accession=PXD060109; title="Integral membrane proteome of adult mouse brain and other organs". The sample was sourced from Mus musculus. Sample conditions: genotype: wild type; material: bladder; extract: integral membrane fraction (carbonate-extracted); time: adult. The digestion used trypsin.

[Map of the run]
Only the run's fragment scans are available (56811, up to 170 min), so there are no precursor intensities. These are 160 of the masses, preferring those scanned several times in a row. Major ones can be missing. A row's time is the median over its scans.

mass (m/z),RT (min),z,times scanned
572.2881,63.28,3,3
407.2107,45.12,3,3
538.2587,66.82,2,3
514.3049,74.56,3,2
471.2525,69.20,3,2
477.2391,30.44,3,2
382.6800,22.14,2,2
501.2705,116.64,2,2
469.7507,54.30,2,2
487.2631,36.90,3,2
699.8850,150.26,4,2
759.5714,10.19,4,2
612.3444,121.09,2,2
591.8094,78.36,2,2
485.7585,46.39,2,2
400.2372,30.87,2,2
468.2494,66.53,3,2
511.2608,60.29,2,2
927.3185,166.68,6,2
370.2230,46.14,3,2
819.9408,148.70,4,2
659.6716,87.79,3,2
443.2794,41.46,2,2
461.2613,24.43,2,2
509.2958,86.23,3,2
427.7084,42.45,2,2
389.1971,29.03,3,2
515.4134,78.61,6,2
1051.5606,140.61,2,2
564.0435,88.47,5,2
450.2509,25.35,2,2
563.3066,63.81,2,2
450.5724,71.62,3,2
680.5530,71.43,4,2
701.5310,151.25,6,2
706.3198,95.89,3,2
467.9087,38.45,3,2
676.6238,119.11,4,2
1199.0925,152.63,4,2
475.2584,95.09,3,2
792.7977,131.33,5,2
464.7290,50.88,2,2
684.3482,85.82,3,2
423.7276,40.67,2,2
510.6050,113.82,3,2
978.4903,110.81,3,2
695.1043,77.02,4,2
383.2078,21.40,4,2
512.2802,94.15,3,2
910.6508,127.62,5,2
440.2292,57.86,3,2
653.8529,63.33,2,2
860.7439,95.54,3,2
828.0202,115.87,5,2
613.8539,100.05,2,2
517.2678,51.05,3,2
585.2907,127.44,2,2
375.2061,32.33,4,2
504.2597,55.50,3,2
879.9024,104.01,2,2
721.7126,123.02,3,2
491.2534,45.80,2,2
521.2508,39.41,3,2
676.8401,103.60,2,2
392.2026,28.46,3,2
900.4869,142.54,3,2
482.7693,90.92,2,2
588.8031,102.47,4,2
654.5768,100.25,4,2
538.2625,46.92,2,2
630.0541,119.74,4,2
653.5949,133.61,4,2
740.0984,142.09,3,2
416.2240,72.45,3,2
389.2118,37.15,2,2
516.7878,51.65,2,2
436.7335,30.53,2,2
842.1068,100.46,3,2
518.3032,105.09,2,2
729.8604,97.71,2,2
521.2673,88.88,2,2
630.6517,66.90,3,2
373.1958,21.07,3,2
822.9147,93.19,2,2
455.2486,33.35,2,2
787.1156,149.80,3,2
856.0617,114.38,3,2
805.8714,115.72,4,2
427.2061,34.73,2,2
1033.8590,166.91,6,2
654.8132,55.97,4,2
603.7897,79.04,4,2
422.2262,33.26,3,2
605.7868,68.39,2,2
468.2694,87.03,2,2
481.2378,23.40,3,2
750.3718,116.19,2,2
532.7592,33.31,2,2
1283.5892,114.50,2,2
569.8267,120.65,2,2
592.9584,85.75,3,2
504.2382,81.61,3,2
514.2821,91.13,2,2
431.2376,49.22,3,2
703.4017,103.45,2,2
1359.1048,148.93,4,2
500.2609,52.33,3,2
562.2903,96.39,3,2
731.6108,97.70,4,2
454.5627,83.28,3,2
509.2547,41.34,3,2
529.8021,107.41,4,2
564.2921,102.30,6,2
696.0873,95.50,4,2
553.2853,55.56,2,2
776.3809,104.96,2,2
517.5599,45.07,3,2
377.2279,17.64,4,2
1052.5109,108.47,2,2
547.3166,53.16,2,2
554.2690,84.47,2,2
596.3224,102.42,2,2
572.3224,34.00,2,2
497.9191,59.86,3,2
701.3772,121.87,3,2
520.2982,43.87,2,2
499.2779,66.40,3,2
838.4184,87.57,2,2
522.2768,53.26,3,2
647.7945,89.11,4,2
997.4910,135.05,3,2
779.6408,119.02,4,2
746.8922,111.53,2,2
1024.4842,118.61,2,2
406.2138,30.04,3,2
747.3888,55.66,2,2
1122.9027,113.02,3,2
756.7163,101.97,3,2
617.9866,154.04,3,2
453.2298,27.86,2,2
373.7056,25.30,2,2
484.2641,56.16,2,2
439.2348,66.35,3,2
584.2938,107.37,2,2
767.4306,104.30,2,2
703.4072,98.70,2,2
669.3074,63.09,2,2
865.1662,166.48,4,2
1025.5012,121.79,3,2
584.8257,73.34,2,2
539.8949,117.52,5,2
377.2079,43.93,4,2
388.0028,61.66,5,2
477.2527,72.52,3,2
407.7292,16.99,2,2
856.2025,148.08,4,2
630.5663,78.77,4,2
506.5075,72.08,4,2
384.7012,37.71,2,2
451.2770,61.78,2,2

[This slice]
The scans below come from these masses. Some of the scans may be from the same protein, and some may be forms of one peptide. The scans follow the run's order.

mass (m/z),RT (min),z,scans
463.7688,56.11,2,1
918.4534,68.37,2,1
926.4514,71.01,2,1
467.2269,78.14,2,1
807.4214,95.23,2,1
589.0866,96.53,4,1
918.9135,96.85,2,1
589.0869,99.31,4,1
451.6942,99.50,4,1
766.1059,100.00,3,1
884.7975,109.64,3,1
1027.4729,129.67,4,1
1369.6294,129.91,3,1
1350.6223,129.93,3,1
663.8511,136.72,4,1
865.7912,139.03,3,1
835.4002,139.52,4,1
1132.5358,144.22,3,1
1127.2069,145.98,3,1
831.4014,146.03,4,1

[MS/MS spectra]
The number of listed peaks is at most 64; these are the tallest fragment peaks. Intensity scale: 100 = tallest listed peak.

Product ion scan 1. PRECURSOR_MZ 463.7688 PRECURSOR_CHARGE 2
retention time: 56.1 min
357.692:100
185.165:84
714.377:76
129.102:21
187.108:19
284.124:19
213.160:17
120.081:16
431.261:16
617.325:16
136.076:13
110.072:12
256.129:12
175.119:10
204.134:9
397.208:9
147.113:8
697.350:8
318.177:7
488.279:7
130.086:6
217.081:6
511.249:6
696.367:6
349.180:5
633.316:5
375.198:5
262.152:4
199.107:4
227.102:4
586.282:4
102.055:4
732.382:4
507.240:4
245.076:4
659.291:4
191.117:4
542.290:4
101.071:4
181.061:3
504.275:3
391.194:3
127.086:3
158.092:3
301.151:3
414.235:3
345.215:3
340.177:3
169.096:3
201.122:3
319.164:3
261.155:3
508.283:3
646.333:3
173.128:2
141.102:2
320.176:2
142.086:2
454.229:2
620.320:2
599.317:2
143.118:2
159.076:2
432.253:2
Fragment annotation:
147.113 → y1 +K
204.134 → y2 +G
318.177 → y3 +N
431.261 → y4 +L
617.325 → y5 +E[Carbamidomethyl]
714.377 → y6 +P
357.692 → y6^2
414.235 → y7^2 +I
213.160 → b2 +VI
129.102 → y1-H2O
130.086 → y1-NH3
187.108 → y2-NH3
301.151 → y3-NH3
599.317 → y5-H2O
696.367 → y6-H2O
697.350 → y6-NH3
349.180 → y6-NH3^2
185.165 → a2
256.129 → internal PE[Carbamidomethyl]-CO
284.124 → internal PE[Carbamidomethyl]
397.208 → internal IPE[Carbamidomethyl]
511.249 → internal PE[Carbamidomethyl]LN
Likeliest peptide: VIPE[Carbamidomethyl]LNGK
Probability correct: 0.75
Other possibilities: other (confidence 0.25)
Protein: Glyceraldehyde-3-phosphate dehydrogenase (Gapdh, P16858), if the peptide is right

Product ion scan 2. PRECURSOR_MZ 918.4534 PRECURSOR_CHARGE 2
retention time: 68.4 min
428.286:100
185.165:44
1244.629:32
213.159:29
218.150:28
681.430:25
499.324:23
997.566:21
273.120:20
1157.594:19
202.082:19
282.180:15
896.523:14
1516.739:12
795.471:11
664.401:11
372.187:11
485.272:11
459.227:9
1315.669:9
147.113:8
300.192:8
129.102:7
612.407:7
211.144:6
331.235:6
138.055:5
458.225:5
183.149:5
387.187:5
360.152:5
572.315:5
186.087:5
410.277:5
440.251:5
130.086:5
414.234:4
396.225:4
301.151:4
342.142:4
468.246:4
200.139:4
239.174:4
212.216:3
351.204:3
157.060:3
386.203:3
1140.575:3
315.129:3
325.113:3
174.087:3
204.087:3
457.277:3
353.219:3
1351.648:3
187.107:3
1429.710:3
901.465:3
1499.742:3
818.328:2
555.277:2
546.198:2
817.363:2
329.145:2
Fragment annotation:
147.113 → y1 +K
218.150 → y2 +A
331.235 → y3 +L
428.286 → y4 +P
213.159 → b2 +IV
300.192 → b3 +S
414.234 → b4 +N
485.272 → b5 +A
129.102 → y1-H2O
130.086 → y1-NH3
200.139 → y2-H2O
410.277 → y4-H2O
282.180 → b3-H2O
396.225 → b4-H2O
468.246 → b5-NH3
555.277 → b6-NH3
185.165 → a2
457.277 → a5
174.087 → internal SN-CO
183.149 → internal PL-CO
186.087 → internal NA
187.107 → internal VS
202.082 → internal SN
211.144 → internal PL
273.120 → internal SNA
301.151 → internal VSN
360.152 → internal SNAS
372.187 → internal VSNA
Likeliest peptide: IVSNASC[Carbamidomethyl]TTNC[Carbamidomethyl]LSPLAK
Probability correct: 0.99
Other possibilities: -
Protein: a variant or close relative of Glyceraldehyde-3-phosphate dehydrogenase (Gapdh, P16858)

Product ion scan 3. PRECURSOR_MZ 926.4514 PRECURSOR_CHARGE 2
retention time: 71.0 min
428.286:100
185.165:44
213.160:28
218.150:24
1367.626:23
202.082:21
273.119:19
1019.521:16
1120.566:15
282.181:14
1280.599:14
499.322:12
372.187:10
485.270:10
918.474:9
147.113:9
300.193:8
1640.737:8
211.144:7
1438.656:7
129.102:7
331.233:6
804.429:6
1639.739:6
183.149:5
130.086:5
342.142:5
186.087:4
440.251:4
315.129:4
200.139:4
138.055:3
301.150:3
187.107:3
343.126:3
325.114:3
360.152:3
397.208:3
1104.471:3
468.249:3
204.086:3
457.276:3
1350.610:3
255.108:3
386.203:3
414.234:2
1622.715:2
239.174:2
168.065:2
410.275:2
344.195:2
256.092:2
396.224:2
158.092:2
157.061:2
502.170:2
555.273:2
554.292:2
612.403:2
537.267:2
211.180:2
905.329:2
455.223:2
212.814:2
Fragment annotation: no ion series assigned
Likeliest peptide: no peptide assigned

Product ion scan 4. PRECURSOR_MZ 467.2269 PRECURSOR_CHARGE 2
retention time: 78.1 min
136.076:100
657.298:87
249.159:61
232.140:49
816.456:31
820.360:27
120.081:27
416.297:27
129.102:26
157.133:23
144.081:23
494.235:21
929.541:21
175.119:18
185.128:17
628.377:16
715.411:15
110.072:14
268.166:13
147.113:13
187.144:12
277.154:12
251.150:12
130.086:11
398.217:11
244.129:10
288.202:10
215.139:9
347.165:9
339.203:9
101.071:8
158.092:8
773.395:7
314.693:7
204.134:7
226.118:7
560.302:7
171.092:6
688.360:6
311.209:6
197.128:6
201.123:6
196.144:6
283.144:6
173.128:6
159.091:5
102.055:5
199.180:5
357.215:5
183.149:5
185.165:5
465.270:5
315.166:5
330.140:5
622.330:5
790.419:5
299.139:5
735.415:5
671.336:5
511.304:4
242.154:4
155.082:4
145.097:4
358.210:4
Fragment annotation: no ion series assigned
Likeliest peptide: none found
Seems to contain ions of: IAATILTSPDLRK/3 at m/z 466.95, with y1 147.113, b2 185.128, b4 357.215, y3 416.297, y5 628.377, y6 715.411, y7 816.456, y8 929.541

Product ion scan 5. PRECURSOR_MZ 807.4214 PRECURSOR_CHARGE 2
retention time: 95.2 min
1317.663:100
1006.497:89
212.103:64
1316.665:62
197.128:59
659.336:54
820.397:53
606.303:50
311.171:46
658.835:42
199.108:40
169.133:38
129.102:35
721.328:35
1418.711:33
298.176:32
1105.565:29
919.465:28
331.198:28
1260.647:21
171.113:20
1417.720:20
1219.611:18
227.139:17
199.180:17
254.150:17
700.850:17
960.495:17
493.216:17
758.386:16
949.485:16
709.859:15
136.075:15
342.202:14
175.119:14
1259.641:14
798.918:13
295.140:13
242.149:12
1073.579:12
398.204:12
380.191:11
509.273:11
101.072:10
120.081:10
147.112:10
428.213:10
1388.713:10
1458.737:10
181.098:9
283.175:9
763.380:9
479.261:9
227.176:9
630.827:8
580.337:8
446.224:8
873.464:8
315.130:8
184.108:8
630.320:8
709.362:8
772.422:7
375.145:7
Fragment annotation: no ion series assigned
Likeliest peptide: unassigned

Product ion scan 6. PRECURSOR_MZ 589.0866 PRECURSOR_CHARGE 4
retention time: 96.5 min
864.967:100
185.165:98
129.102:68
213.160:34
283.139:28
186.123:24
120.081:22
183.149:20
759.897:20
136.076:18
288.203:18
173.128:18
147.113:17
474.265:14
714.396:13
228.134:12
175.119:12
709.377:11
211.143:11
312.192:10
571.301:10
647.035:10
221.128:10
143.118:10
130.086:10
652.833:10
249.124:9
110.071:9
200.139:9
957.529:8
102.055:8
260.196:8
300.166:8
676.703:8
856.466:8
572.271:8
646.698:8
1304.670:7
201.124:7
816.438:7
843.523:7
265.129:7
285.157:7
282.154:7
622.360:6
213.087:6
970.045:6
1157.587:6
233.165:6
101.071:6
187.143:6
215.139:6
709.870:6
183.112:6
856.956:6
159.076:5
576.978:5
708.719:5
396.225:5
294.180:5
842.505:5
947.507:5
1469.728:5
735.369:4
Fragment annotation:
147.113 → y1 +K
260.196 → y2 +I
1157.587 → y9
1304.670 → y10 +F
652.833 → y10^2
709.377 → y11^2 +I
759.897 → y12^2 +T
816.438 → y13^2 +I
864.967 → y14^2 +P
576.978 → y14^3
957.529 → y16^2 +GK
676.703 → y17^3 +N
714.396 → y18^3 +I
213.160 → b2 +LV
129.102 → y1-H2O
130.086 → y1-NH3
856.466 → y14-NH3^2
185.165 → a2
183.149 → internal PI-CO
186.123 → internal GK
187.143 → internal IT-CO
200.139 → internal IN-CO
211.143 → internal PI
215.139 → internal IT
228.134 → internal IN
285.157 → internal ING
294.180 → internal PIT-H2O
300.166 → internal NGK
312.192 → internal PIT
101.071 → Q immonium
102.055 → E immonium
120.081 → F immonium
Likeliest peptide: LVINGKPITIFQERD[Carbamidomethyl]PTNIK
Probability correct: 0.40
Other possibilities: LVINGKPITIFQE[Carbamidomethyl]RDPTNIK (confidence 0.35); other (confidence 0.25)
The peaks do not settle the modification site.
Protein: Glyceraldehyde-3-phosphate dehydrogenase (Gapdh, P16858), if the peptide is right

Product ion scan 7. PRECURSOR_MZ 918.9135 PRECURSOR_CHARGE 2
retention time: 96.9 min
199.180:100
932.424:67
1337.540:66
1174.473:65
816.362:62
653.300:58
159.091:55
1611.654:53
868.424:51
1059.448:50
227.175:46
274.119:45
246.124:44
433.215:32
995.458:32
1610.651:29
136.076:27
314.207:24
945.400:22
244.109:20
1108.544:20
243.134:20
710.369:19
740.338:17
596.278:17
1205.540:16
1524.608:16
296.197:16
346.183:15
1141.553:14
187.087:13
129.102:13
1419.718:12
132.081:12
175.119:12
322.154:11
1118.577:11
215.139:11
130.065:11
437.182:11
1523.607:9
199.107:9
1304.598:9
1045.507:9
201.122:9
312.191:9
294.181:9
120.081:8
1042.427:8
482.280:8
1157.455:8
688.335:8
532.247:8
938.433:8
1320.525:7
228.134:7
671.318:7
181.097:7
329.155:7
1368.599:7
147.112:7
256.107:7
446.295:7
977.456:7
Fragment annotation: no ion series assigned
Likeliest peptide: none found

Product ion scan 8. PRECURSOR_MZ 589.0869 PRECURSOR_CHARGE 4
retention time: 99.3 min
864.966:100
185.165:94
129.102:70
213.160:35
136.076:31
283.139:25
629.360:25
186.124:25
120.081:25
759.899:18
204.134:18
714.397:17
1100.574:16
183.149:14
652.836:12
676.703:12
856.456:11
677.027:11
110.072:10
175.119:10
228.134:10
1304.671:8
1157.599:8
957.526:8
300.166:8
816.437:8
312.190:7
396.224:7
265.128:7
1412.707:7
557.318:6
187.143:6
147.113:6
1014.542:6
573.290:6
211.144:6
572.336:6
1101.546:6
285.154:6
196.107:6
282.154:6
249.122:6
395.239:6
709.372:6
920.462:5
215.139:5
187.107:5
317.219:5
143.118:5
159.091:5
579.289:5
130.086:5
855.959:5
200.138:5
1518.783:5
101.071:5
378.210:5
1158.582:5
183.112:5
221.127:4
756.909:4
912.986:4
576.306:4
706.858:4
Fragment annotation:
204.134 → y1 +K[Carbamidomethyl]
317.219 → y2 +I
629.360 → y5 +PTN
1157.599 → y9
579.289 → y9^2
1304.671 → y10 +F
652.836 → y10^2
709.372 → y11^2 +I
1518.783 → y12 +T
759.899 → y12^2
816.437 → y13^2 +I
864.966 → y14^2 +P
957.526 → y16^2 +GK
1014.542 → y17^2 +N
676.703 → y17^3
714.397 → y18^3 +I
213.160 → b2 +LV
186.124 → y1-H2O
187.107 → y1-NH3
855.959 → y14-H2O^2
856.456 → y14-NH3^2
185.165 → a2
183.149 → internal PI-CO
187.143 → internal IT-CO
200.138 → internal IN-CO
211.144 → internal PI
215.139 → internal IT
228.134 → internal IN
285.154 → internal ING
300.166 → internal NGK
312.190 → internal PIT
101.071 → Q immonium
120.081 → F immonium
Likeliest peptide: LVINGKPITIFQERDPTNIK[Carbamidomethyl]
Probability correct: 0.60
Other possibilities: LVINGKPITIFQERD[Carbamidomethyl]PTNIK (confidence 0.05); LVINGKPITIFQE[Carbamidomethyl]RDPTNIK (confidence 0.05); other (confidence 0.30)
The peaks do not settle the modification site.
Protein: Glyceraldehyde-3-phosphate dehydrogenase (Gapdh, P16858), if the peptide is right

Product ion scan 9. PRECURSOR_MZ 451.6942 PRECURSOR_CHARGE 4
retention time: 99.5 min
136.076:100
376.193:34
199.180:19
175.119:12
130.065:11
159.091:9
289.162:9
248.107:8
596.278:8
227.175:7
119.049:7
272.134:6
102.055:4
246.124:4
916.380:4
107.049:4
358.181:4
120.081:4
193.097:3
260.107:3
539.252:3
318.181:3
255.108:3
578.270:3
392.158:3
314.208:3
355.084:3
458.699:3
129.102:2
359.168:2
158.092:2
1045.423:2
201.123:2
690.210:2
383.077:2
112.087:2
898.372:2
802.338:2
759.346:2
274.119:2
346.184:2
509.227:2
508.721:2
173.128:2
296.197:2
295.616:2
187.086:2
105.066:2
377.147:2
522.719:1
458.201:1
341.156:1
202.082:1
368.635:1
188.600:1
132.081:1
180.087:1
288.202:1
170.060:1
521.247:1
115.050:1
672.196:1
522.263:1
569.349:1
Fragment annotation:
175.119 → y1 +R
289.162 → y2 +N
376.193 → y3 +S
188.600 → y3^2
539.252 → y4 +Y
596.278 → y5 +G
759.346 → y6 +Y
227.175 → b2 +LI
314.208 → b3 +S
802.338 → b6 +WYD[Cation:Al]
916.380 → b7 +N
1045.423 → b8 +E
158.092 → y1-NH3
272.134 → y2-NH3
358.181 → y3-H2O
359.168 → y3-NH3
180.087 → y3-NH3^2
521.247 → y4-H2O
578.270 → y5-H2O
296.197 → b3-H2O
898.372 → b7-H2O
199.180 → a2
173.128 → internal IS-CO
201.123 → internal IS
202.082 → internal SN
246.124 → internal SW-CO
274.119 → internal SW
383.077 → internal D[Cation:Al]NE
102.055 → E immonium
112.087 → R-NH3 immonium
136.076 → Y immonium
159.091 → W immonium
Likeliest peptide: LISWYDNEYGYSNR with an aluminium ion in place of three protons (+23.958 Da) (unlocalised)
Probability correct: 0.90
Other possibilities: -
Protein: Glyceraldehyde-3-phosphate dehydrogenase (Gapdh, P16858)

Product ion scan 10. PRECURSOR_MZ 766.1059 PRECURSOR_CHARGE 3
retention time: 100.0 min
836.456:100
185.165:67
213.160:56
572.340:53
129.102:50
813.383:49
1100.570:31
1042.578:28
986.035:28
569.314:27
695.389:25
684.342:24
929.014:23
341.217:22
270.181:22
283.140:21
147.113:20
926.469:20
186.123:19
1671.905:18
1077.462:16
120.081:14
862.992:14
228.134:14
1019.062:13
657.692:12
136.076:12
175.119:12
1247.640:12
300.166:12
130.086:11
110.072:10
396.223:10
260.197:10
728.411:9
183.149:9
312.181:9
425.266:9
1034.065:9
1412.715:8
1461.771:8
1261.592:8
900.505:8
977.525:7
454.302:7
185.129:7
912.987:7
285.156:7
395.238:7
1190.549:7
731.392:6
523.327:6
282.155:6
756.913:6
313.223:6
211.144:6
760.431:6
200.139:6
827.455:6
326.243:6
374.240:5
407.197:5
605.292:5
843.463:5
Fragment annotation:
147.113 → y1 +K
260.197 → y2 +I
374.240 → y3 +N
572.340 → y5 +PT
843.463 → y7 +RD
1100.570 → y9 +QE
1247.640 → y10 +F
1461.771 → y12 +TI
731.392 → y12^2
1671.905 → y14 +PI
836.456 → y14^2
900.505 → y15^2 +K
929.014 → y16^2 +G
986.035 → y17^2 +N
657.692 → y17^3
1042.578 → y18^2 +I
695.389 → y18^3
728.411 → y19^3 +V
213.160 → b2 +LV
326.243 → b3 +I
862.992 → b15^2
1019.062 → b18^2 +PTN
129.102 → y1-H2O
130.086 → y1-NH3
827.455 → y14-H2O^2
977.525 → y17-NH3^2
1034.065 → y18-NH3^2
185.165 → a2
760.431 → precursor-NH3^3
183.149 → internal PI-CO
186.123 → internal GK
200.139 → internal IN-CO
211.144 → internal PI
228.134 → internal IN
285.156 → internal ING
300.166 → internal NGK
120.081 → F immonium
Likeliest peptide: LVINGKPITIFQERDPTNIK
Probability correct: 0.99
Other possibilities: -
Protein: Glyceraldehyde-3-phosphate dehydrogenase (Gapdh, P16858)

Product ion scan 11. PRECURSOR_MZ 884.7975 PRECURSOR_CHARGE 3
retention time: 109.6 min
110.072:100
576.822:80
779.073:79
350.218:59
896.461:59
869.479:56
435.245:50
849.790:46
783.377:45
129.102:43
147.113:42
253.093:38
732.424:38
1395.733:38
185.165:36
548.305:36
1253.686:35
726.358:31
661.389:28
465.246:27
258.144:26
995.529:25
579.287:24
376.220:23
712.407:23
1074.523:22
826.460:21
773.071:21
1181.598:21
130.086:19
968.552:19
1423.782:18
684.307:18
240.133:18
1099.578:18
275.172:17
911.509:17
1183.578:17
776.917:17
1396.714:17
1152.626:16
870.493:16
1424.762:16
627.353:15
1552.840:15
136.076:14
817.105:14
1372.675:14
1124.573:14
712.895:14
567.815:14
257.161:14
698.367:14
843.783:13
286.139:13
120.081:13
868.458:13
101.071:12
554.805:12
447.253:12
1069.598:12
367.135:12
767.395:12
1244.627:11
Fragment annotation: no ion series assigned
Likeliest peptide: unknown

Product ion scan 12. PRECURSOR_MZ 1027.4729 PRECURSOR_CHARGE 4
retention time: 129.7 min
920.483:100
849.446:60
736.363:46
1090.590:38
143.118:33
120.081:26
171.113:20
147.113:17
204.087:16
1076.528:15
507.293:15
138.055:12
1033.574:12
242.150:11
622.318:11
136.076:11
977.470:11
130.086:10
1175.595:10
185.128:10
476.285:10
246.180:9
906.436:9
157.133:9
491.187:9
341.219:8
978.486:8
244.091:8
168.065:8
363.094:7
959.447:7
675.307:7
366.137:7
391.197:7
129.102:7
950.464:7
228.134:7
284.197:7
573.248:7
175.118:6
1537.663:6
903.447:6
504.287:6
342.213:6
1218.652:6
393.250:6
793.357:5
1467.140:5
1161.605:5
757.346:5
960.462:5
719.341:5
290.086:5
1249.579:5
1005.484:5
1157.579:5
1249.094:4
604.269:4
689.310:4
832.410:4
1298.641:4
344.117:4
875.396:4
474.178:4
Fragment annotation: no ion series assigned
Likeliest peptide: unknown

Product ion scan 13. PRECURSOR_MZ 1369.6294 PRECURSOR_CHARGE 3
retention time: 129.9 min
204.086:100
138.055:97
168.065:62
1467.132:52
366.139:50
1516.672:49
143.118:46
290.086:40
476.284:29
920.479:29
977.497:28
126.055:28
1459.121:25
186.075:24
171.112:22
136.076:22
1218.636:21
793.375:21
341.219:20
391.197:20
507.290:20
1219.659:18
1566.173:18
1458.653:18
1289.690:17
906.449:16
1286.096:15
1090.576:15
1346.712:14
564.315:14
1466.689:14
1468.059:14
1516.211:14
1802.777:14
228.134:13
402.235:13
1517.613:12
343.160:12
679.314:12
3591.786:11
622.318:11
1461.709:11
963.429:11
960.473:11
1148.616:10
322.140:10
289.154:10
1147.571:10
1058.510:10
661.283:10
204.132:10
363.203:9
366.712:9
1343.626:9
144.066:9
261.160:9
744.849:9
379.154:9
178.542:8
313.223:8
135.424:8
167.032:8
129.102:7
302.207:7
Fragment annotation: no ion series assigned
Likeliest peptide: no confident match

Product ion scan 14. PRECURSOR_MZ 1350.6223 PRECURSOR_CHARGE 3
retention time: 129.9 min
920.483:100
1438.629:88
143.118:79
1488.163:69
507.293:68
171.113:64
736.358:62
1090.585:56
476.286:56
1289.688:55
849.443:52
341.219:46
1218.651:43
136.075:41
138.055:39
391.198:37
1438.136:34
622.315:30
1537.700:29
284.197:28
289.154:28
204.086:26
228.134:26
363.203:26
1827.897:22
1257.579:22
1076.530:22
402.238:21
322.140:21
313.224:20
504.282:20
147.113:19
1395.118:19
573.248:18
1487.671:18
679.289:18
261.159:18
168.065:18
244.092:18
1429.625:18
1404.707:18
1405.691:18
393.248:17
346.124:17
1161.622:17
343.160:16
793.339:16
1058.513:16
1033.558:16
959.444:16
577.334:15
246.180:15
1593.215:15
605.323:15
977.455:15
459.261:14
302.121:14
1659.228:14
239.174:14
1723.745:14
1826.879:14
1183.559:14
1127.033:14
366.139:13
Fragment annotation:
147.113 → y1 +K
246.180 → y2 +V
393.248 → y3 +F
507.293 → y4 +N
622.315 → y5 +D
736.358 → y6 +N
849.443 → y7 +L
920.483 → y8 +A
1033.558 → y9 +I
1090.585 → y10 +G
1161.622 → y11 +A
1218.651 → y12 +G
1289.688 → y13 +A
1404.707 → y14 +D
1826.879 → y18
1183.559 → y23^2
1438.136 → y27^2
1487.671 → y28^2 +V
171.113 → b2 +GI
284.197 → b3 +L
341.219 → b4 +G
504.282 → b5 +Y
605.323 → b6 +T
977.455 → b9 +EDQ
1076.530 → b10 +V
1537.700 → b14
1429.625 → y27-NH3^2
959.444 → b9-H2O
1058.513 → b10-H2O
143.118 → a2
313.224 → a4
476.286 → a5
577.334 → a6
228.134 → internal QV
244.092 → internal DQ
322.140 → internal GYT
343.160 → internal DQV
346.124 → internal TED
136.075 → Y immonium
1438.629 → y27^2 iso1
1827.897 → y18 iso1
Likeliest peptide: GILGYTEDQVVSC[Carbamidomethyl]DFNSNSHSSTFDAGAGIALNDNFVK
Probability correct: 0.99
Other possibilities: -
Protein: Glyceraldehyde-3-phosphate dehydrogenase (Gapdh, P16858)

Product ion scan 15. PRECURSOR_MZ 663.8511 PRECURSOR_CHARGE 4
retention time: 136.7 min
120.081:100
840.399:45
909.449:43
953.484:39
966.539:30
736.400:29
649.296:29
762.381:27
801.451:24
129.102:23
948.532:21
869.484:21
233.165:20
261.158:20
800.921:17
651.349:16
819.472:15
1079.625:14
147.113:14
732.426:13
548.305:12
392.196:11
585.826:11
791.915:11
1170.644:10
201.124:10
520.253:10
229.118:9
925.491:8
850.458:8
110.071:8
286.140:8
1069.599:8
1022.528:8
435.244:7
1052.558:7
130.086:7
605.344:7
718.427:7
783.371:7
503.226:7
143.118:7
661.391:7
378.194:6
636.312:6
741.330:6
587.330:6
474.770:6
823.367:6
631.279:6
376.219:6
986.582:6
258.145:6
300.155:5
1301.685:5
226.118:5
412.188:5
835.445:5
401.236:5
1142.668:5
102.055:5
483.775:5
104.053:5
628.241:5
Fragment annotation:
147.113 → y1 +K
376.219 → y3 +TQ
548.305 → y5 +TA
661.391 → y6 +I
732.426 → y7 +A
869.484 → y8 +H
435.244 → y8^2
1069.599 → y10 +TV
1170.644 → y11 +T
585.826 → y11^2
1301.685 → y12 +M
651.349 → y12^2
736.400 → y14^2 +GL
800.921 → y15^2 +E
850.458 → y16^2 +V
636.312 → b5
783.371 → b6 +F
392.196 → b6^2
840.399 → b7 +G
953.484 → b8 +I
1052.558 → b9 +V
129.102 → y1-H2O
130.086 → y1-NH3
258.145 → y2-NH3
791.915 → y15-H2O^2
823.367 → b7-NH3
412.188 → b7-NH3^2
925.491 → a8
201.124 → internal TV
229.118 → internal VE
286.140 → internal VEG
300.155 → internal EGL
102.055 → E immonium
104.053 → M immonium
110.071 → H immonium
120.081 → F immonium
Likeliest peptide: VIH[Carbamidomethyl]DNFGIVEGLMTTVHAITATQK
Probability correct: 0.40
Other possibilities: [Carbamidomethyl]-VIHDNFGIVEGLMTTVHAITATQK (confidence 0.20); VIHD[Carbamidomethyl]NFGIVEGLMTTVHAITATQK (confidence 0.15); other (confidence 0.25)
The peaks do not settle the modification site.
Protein: Glyceraldehyde-3-phosphate dehydrogenase (Gapdh, P16858), if the peptide is right

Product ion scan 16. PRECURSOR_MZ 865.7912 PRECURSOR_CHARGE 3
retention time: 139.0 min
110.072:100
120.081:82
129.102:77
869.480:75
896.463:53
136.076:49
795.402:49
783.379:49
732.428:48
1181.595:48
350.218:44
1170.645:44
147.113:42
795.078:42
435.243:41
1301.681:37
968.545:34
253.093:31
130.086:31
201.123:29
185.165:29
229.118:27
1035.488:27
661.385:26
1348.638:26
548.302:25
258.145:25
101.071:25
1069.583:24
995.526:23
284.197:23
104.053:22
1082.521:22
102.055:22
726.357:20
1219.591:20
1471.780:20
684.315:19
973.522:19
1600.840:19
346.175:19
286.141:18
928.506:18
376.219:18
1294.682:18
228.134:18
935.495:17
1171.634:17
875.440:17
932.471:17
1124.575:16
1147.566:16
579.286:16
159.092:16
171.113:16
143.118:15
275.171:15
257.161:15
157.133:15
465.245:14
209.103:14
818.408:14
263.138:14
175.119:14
Fragment annotation:
147.113 → y1 +K
275.171 → y2 +Q
376.219 → y3 +T
548.302 → y5 +TA
661.385 → y6 +I
732.428 → y7 +A
869.480 → y8 +H
435.243 → y8^2
968.545 → y9 +V
1069.583 → y10 +T
1170.645 → y11 +T
1301.681 → y12 +M
1471.780 → y14 +GL
1600.840 → y15 +E
935.495 → y18^2 +GIV
350.218 → b3 +VIH
465.245 → b4 +D
579.286 → b5 +N
726.357 → b6 +F
783.379 → b7 +G
896.463 → b8 +I
995.526 → b9 +V
1124.575 → b10 +E
1181.595 → b11 +G
1294.682 → b12 +L
932.471 → b17^2
129.102 → y1-H2O
130.086 → y1-NH3
257.161 → y2-H2O
258.145 → y2-NH3
185.165 → a2
143.118 → internal GI-CO
171.113 → internal GI
201.123 → internal TV
209.103 → internal HA
229.118 → internal VE
253.093 → internal HD
286.141 → internal VEG
101.071 → Q immonium
102.055 → E immonium
104.053 → M immonium
110.072 → H immonium
120.081 → F immonium
Likeliest peptide: VIHDNFGIVEGLMTTVHAITATQK
Probability correct: 0.99
Other possibilities: -
Protein: Glyceraldehyde-3-phosphate dehydrogenase (Gapdh, P16858)

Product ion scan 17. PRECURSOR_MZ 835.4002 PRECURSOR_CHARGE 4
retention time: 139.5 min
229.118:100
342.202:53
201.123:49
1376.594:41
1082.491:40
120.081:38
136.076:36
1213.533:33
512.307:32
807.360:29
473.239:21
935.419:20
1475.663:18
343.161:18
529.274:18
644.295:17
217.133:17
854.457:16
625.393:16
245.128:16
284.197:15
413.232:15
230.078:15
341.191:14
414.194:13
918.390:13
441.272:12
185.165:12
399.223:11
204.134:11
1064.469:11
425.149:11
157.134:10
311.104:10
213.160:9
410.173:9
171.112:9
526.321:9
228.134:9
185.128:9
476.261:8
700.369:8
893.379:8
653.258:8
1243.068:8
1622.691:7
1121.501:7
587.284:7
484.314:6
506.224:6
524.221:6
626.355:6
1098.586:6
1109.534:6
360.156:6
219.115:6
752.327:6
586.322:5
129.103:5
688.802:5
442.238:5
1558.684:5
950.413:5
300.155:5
Fragment annotation:
204.134 → y2 +GK
341.191 → y3 +H
442.238 → y4 +T
529.274 → y5 +S
644.295 → y6 +D
807.360 → y7 +Y
935.419 → y8 +Q
1082.491 → y9 +F
1213.533 → y10 +M
1376.594 → y11 +Y
688.802 → y11^2
1475.663 → y12 +V
1622.691 → y13 +M[Oxidation]
893.379 → y14^2 +Y
950.413 → y15^2 +N
1064.469 → y17^2 +DL
1243.068 → y20^2 +PFI
229.118 → b2 +VE
342.202 → b3 +I
441.272 → b4 +V
512.307 → b5 +A
625.393 → b6 +I
854.457 → b8 +ND
1098.586 → b10 +PF
129.103 → y1-H2O
918.390 → y8-NH3
201.123 → a2
484.314 → a5
157.134 → internal AI-CO
171.112 → internal VA
185.128 → internal AI
185.165 → internal IV-CO
213.160 → internal IV
217.133 → internal PF-CO
228.134 → internal IN
230.078 → internal ND
245.128 → internal PF
284.197 → internal IVA
311.104 → internal YM[Oxidation]
343.161 → internal IND
360.156 → internal DPF
410.173 → internal YM[Oxidation]V
425.149 → internal NYM[Oxidation]
473.239 → internal DPFI
506.224 → internal DLNY
524.221 → internal NYM[Oxidation]V
586.322 → internal PFIDL
700.369 → internal PFIDLN
120.081 → F immonium
136.076 → Y immonium
Likeliest peptide: VEIVAINDPFIDLNYM[Oxidation]VYMFQYDSTHGK
Probability correct: 0.99
Other possibilities: -
Protein: Glyceraldehyde-3-phosphate dehydrogenase (Gapdh, P16858)

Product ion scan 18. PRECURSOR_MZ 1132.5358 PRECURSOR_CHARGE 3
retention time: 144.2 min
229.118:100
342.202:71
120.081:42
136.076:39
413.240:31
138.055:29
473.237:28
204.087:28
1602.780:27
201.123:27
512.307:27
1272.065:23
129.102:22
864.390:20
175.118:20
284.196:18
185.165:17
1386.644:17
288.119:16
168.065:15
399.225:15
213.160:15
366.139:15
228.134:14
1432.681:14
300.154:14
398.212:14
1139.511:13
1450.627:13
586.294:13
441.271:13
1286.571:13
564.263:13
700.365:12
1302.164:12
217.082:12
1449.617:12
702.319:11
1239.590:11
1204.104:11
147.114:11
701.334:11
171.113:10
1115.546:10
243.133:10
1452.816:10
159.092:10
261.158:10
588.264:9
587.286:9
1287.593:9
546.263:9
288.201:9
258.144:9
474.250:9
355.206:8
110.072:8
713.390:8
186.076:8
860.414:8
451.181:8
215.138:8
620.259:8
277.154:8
Fragment annotation:
147.114 → y1 +K
398.212 → y3 +H[Carbamidomethyl]G
586.294 → y5 +ST
701.334 → y6 +D
864.390 → y7 +Y
1139.511 → y9 +FQ
1286.571 → y10 +M[Oxidation]
1449.617 → y11 +Y
229.118 → b2 +VE
342.202 → b3 +I
441.271 → b4 +V
512.307 → b5 +A
129.102 → y1-H2O
201.123 → a2
284.196 → internal IVA
413.240 → internal EIVA
473.237 → internal DPFI
700.365 → internal PFIDLN
110.072 → H immonium
120.081 → F immonium
136.076 → Y immonium
1450.627 → y11 iso1
Likeliest peptide: VEIVAINDPFIDLNYMVYM[Oxidation]FQYDSTH[Carbamidomethyl]GK
Probability correct: 0.30
Other possibilities: other (confidence 0.70)
Protein: Glyceraldehyde-3-phosphate dehydrogenase (Gapdh, P16858), if the peptide is right

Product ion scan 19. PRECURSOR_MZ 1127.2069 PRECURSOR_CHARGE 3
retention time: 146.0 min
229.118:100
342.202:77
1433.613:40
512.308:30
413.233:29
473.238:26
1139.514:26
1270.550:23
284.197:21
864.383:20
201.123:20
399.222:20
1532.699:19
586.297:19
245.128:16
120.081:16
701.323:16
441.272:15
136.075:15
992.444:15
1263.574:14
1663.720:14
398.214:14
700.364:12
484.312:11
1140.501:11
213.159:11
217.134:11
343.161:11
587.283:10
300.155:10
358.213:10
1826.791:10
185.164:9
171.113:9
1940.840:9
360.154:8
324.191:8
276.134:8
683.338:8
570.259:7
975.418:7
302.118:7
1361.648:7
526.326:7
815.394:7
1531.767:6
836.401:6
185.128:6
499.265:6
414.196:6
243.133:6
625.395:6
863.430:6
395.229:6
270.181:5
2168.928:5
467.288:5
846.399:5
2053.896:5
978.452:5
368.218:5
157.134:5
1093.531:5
Relative to scan 17, the neutral mass is about 41.03 Da heavier. The peaks in common include that scan's b2, b3, b4, b5 and b6. Moved by the same mass, divided by the ion's charge: scan 17's y13 to 1663.720, y20^2 to 1263.574.
Fragment annotation:
398.214 → y3 +H[Carbamidomethyl]GK
499.265 → y4 +T
586.297 → y5 +S
701.323 → y6 +D
864.383 → y7 +Y
992.444 → y8 +Q
1139.514 → y9 +F
570.259 → y9^2
1270.550 → y10 +M
1433.613 → y11 +Y
1532.699 → y12 +V
1663.720 → y13 +M
1826.791 → y14 +Y
1940.840 → y15 +N
2053.896 → y16 +L
2168.928 → y17 +D
1263.574 → y20^2 +PFI
229.118 → b2 +VE
342.202 → b3 +I
441.272 → b4 +V
512.308 → b5 +A
625.395 → b6 +I
975.418 → y8-NH3
324.191 → b3-H2O
201.123 → a2
484.312 → a5
157.134 → internal AI-CO
171.113 → internal VA
185.128 → internal AI
185.164 → internal IV-CO
213.159 → internal IV
217.134 → internal PF-CO
243.133 → internal EI
245.128 → internal PF
276.134 → internal FQ
284.197 → internal IVA
343.161 → internal IND
358.213 → internal PFI
360.154 → internal DPF
414.196 → internal AIND
473.238 → internal DPFI
700.364 → internal PFIDLN
120.081 → F immonium
136.075 → Y immonium
Likeliest peptide: VEIVAINDPFIDLNYMVYMFQYDSTH[Carbamidomethyl]GK
Probability correct: 0.70
Other possibilities: other (confidence 0.30)
Protein: Glyceraldehyde-3-phosphate dehydrogenase (Gapdh, P16858), if the peptide is right

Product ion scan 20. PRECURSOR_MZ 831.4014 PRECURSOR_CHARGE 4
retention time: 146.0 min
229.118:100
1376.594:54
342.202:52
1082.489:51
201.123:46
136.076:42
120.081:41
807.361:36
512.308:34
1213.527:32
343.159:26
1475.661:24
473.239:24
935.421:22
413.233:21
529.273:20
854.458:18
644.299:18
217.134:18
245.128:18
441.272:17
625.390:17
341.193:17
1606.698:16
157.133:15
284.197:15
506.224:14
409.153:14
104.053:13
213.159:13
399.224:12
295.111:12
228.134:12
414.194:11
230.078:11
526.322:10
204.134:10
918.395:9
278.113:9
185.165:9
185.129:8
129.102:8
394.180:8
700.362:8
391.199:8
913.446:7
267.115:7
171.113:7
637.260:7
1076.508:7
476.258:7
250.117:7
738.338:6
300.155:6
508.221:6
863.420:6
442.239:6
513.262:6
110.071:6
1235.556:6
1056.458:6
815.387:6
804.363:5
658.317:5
Compared with scan 17, the neutral mass is about 16.00 Da lighter. The peaks in common include that scan's y5, y6, y7, y8, y9, y10, y11 and y12. Shifted by that mass, divided by the ion's charge: scan 17's y13 to 1606.698, y17^2 to 1056.458.
Fragment annotation:
204.134 → y2 +GK
341.193 → y3 +H
442.239 → y4 +T
529.273 → y5 +S
644.299 → y6 +D
807.361 → y7 +Y
935.421 → y8 +Q
1082.489 → y9 +F
1213.527 → y10 +M
1376.594 → y11 +Y
1475.661 → y12 +V
738.338 → y12^2
1606.698 → y13 +M
1056.458 → y17^2
229.118 → b2 +VE
342.202 → b3 +I
441.272 → b4 +V
512.308 → b5 +A
625.390 → b6 +I
854.458 → b8 +ND
129.102 → y1-H2O
918.395 → y8-NH3
201.123 → a2
157.133 → internal AI-CO
171.113 → internal VA
185.129 → internal AI
185.165 → internal IV-CO
213.159 → internal IV
217.134 → internal PF-CO
228.134 → internal IN
230.078 → internal ND
245.128 → internal PF
250.117 → internal NY-CO
267.115 → internal YM-CO
278.113 → internal NY
284.197 → internal IVA
295.111 → internal YM
343.159 → internal IND
391.199 → internal LNY
394.180 → internal YMV
409.153 → internal NYM
473.239 → internal DPFI
506.224 → internal DLNY
508.221 → internal NYMV
700.362 → internal PFIDLN
104.053 → M immonium
110.071 → H immonium
120.081 → F immonium
136.076 → Y immonium
Likeliest peptide: VEIVAINDPFIDLNYMVYMFQYDSTHGK
Probability correct: 0.99
Other possibilities: -
Protein: Glyceraldehyde-3-phosphate dehydrogenase (Gapdh, P16858)

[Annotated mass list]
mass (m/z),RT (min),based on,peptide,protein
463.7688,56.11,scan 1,VIPE[Carbamidomethyl]LNGK (uncertain),"Gapdh, if the peptide is right"
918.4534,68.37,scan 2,IVSNASC[Carbamidomethyl]TTNC[Carbamidomethyl]LSPLAK,a variant or close relative of Gapdh
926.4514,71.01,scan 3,unknown,-
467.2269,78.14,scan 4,unknown,-
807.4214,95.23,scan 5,unknown,-
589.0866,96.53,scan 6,LVINGKPITIFQERD[Carbamidomethyl]PTNIK (only a guess),"Gapdh, if the peptide is right"
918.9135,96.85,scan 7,unknown,-
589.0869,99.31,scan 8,LVINGKPITIFQERDPTNIK[Carbamidomethyl] (uncertain),"Gapdh, if the peptide is right"
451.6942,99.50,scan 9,LISWYDNEYGYSNR + an aluminium ion in place of three protons (+23.958 Da) (site open),Gapdh
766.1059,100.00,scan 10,LVINGKPITIFQERDPTNIK,Gapdh
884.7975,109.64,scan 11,unknown,-
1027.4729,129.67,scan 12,unknown,-
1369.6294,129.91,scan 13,unknown,-
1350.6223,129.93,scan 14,GILGYTEDQVVSC[Carbamidomethyl]DFNSNSHSSTFDAGAGIALNDNFVK,Gapdh
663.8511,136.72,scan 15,VIH[Carbamidomethyl]DNFGIVEGLMTTVHAITATQK (only a guess),"Gapdh, if the peptide is right"
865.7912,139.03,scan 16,VIHDNFGIVEGLMTTVHAITATQK,Gapdh
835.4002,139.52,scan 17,VEIVAINDPFIDLNYM[Oxidation]VYMFQYDSTHGK,Gapdh
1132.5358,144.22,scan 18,VEIVAINDPFIDLNYMVYM[Oxidation]FQYDSTH[Carbamidomethyl]GK (only a guess),"Gapdh, if the peptide is right"
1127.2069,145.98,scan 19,VEIVAINDPFIDLNYMVYMFQYDSTH[Carbamidomethyl]GK (uncertain),"Gapdh, if the peptide is right"
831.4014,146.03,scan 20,VEIVAINDPFIDLNYMVYMFQYDSTHGK,Gapdh

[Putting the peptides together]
- Scans 2, 9, 10, 14, 16, 17 and 20: 6 peptides of Glyceraldehyde-3-phosphate dehydrogenase (Gapdh, P16858) or of its close relatives. Scans 1, 6, 8, 15, 18 and 19 may belong here too.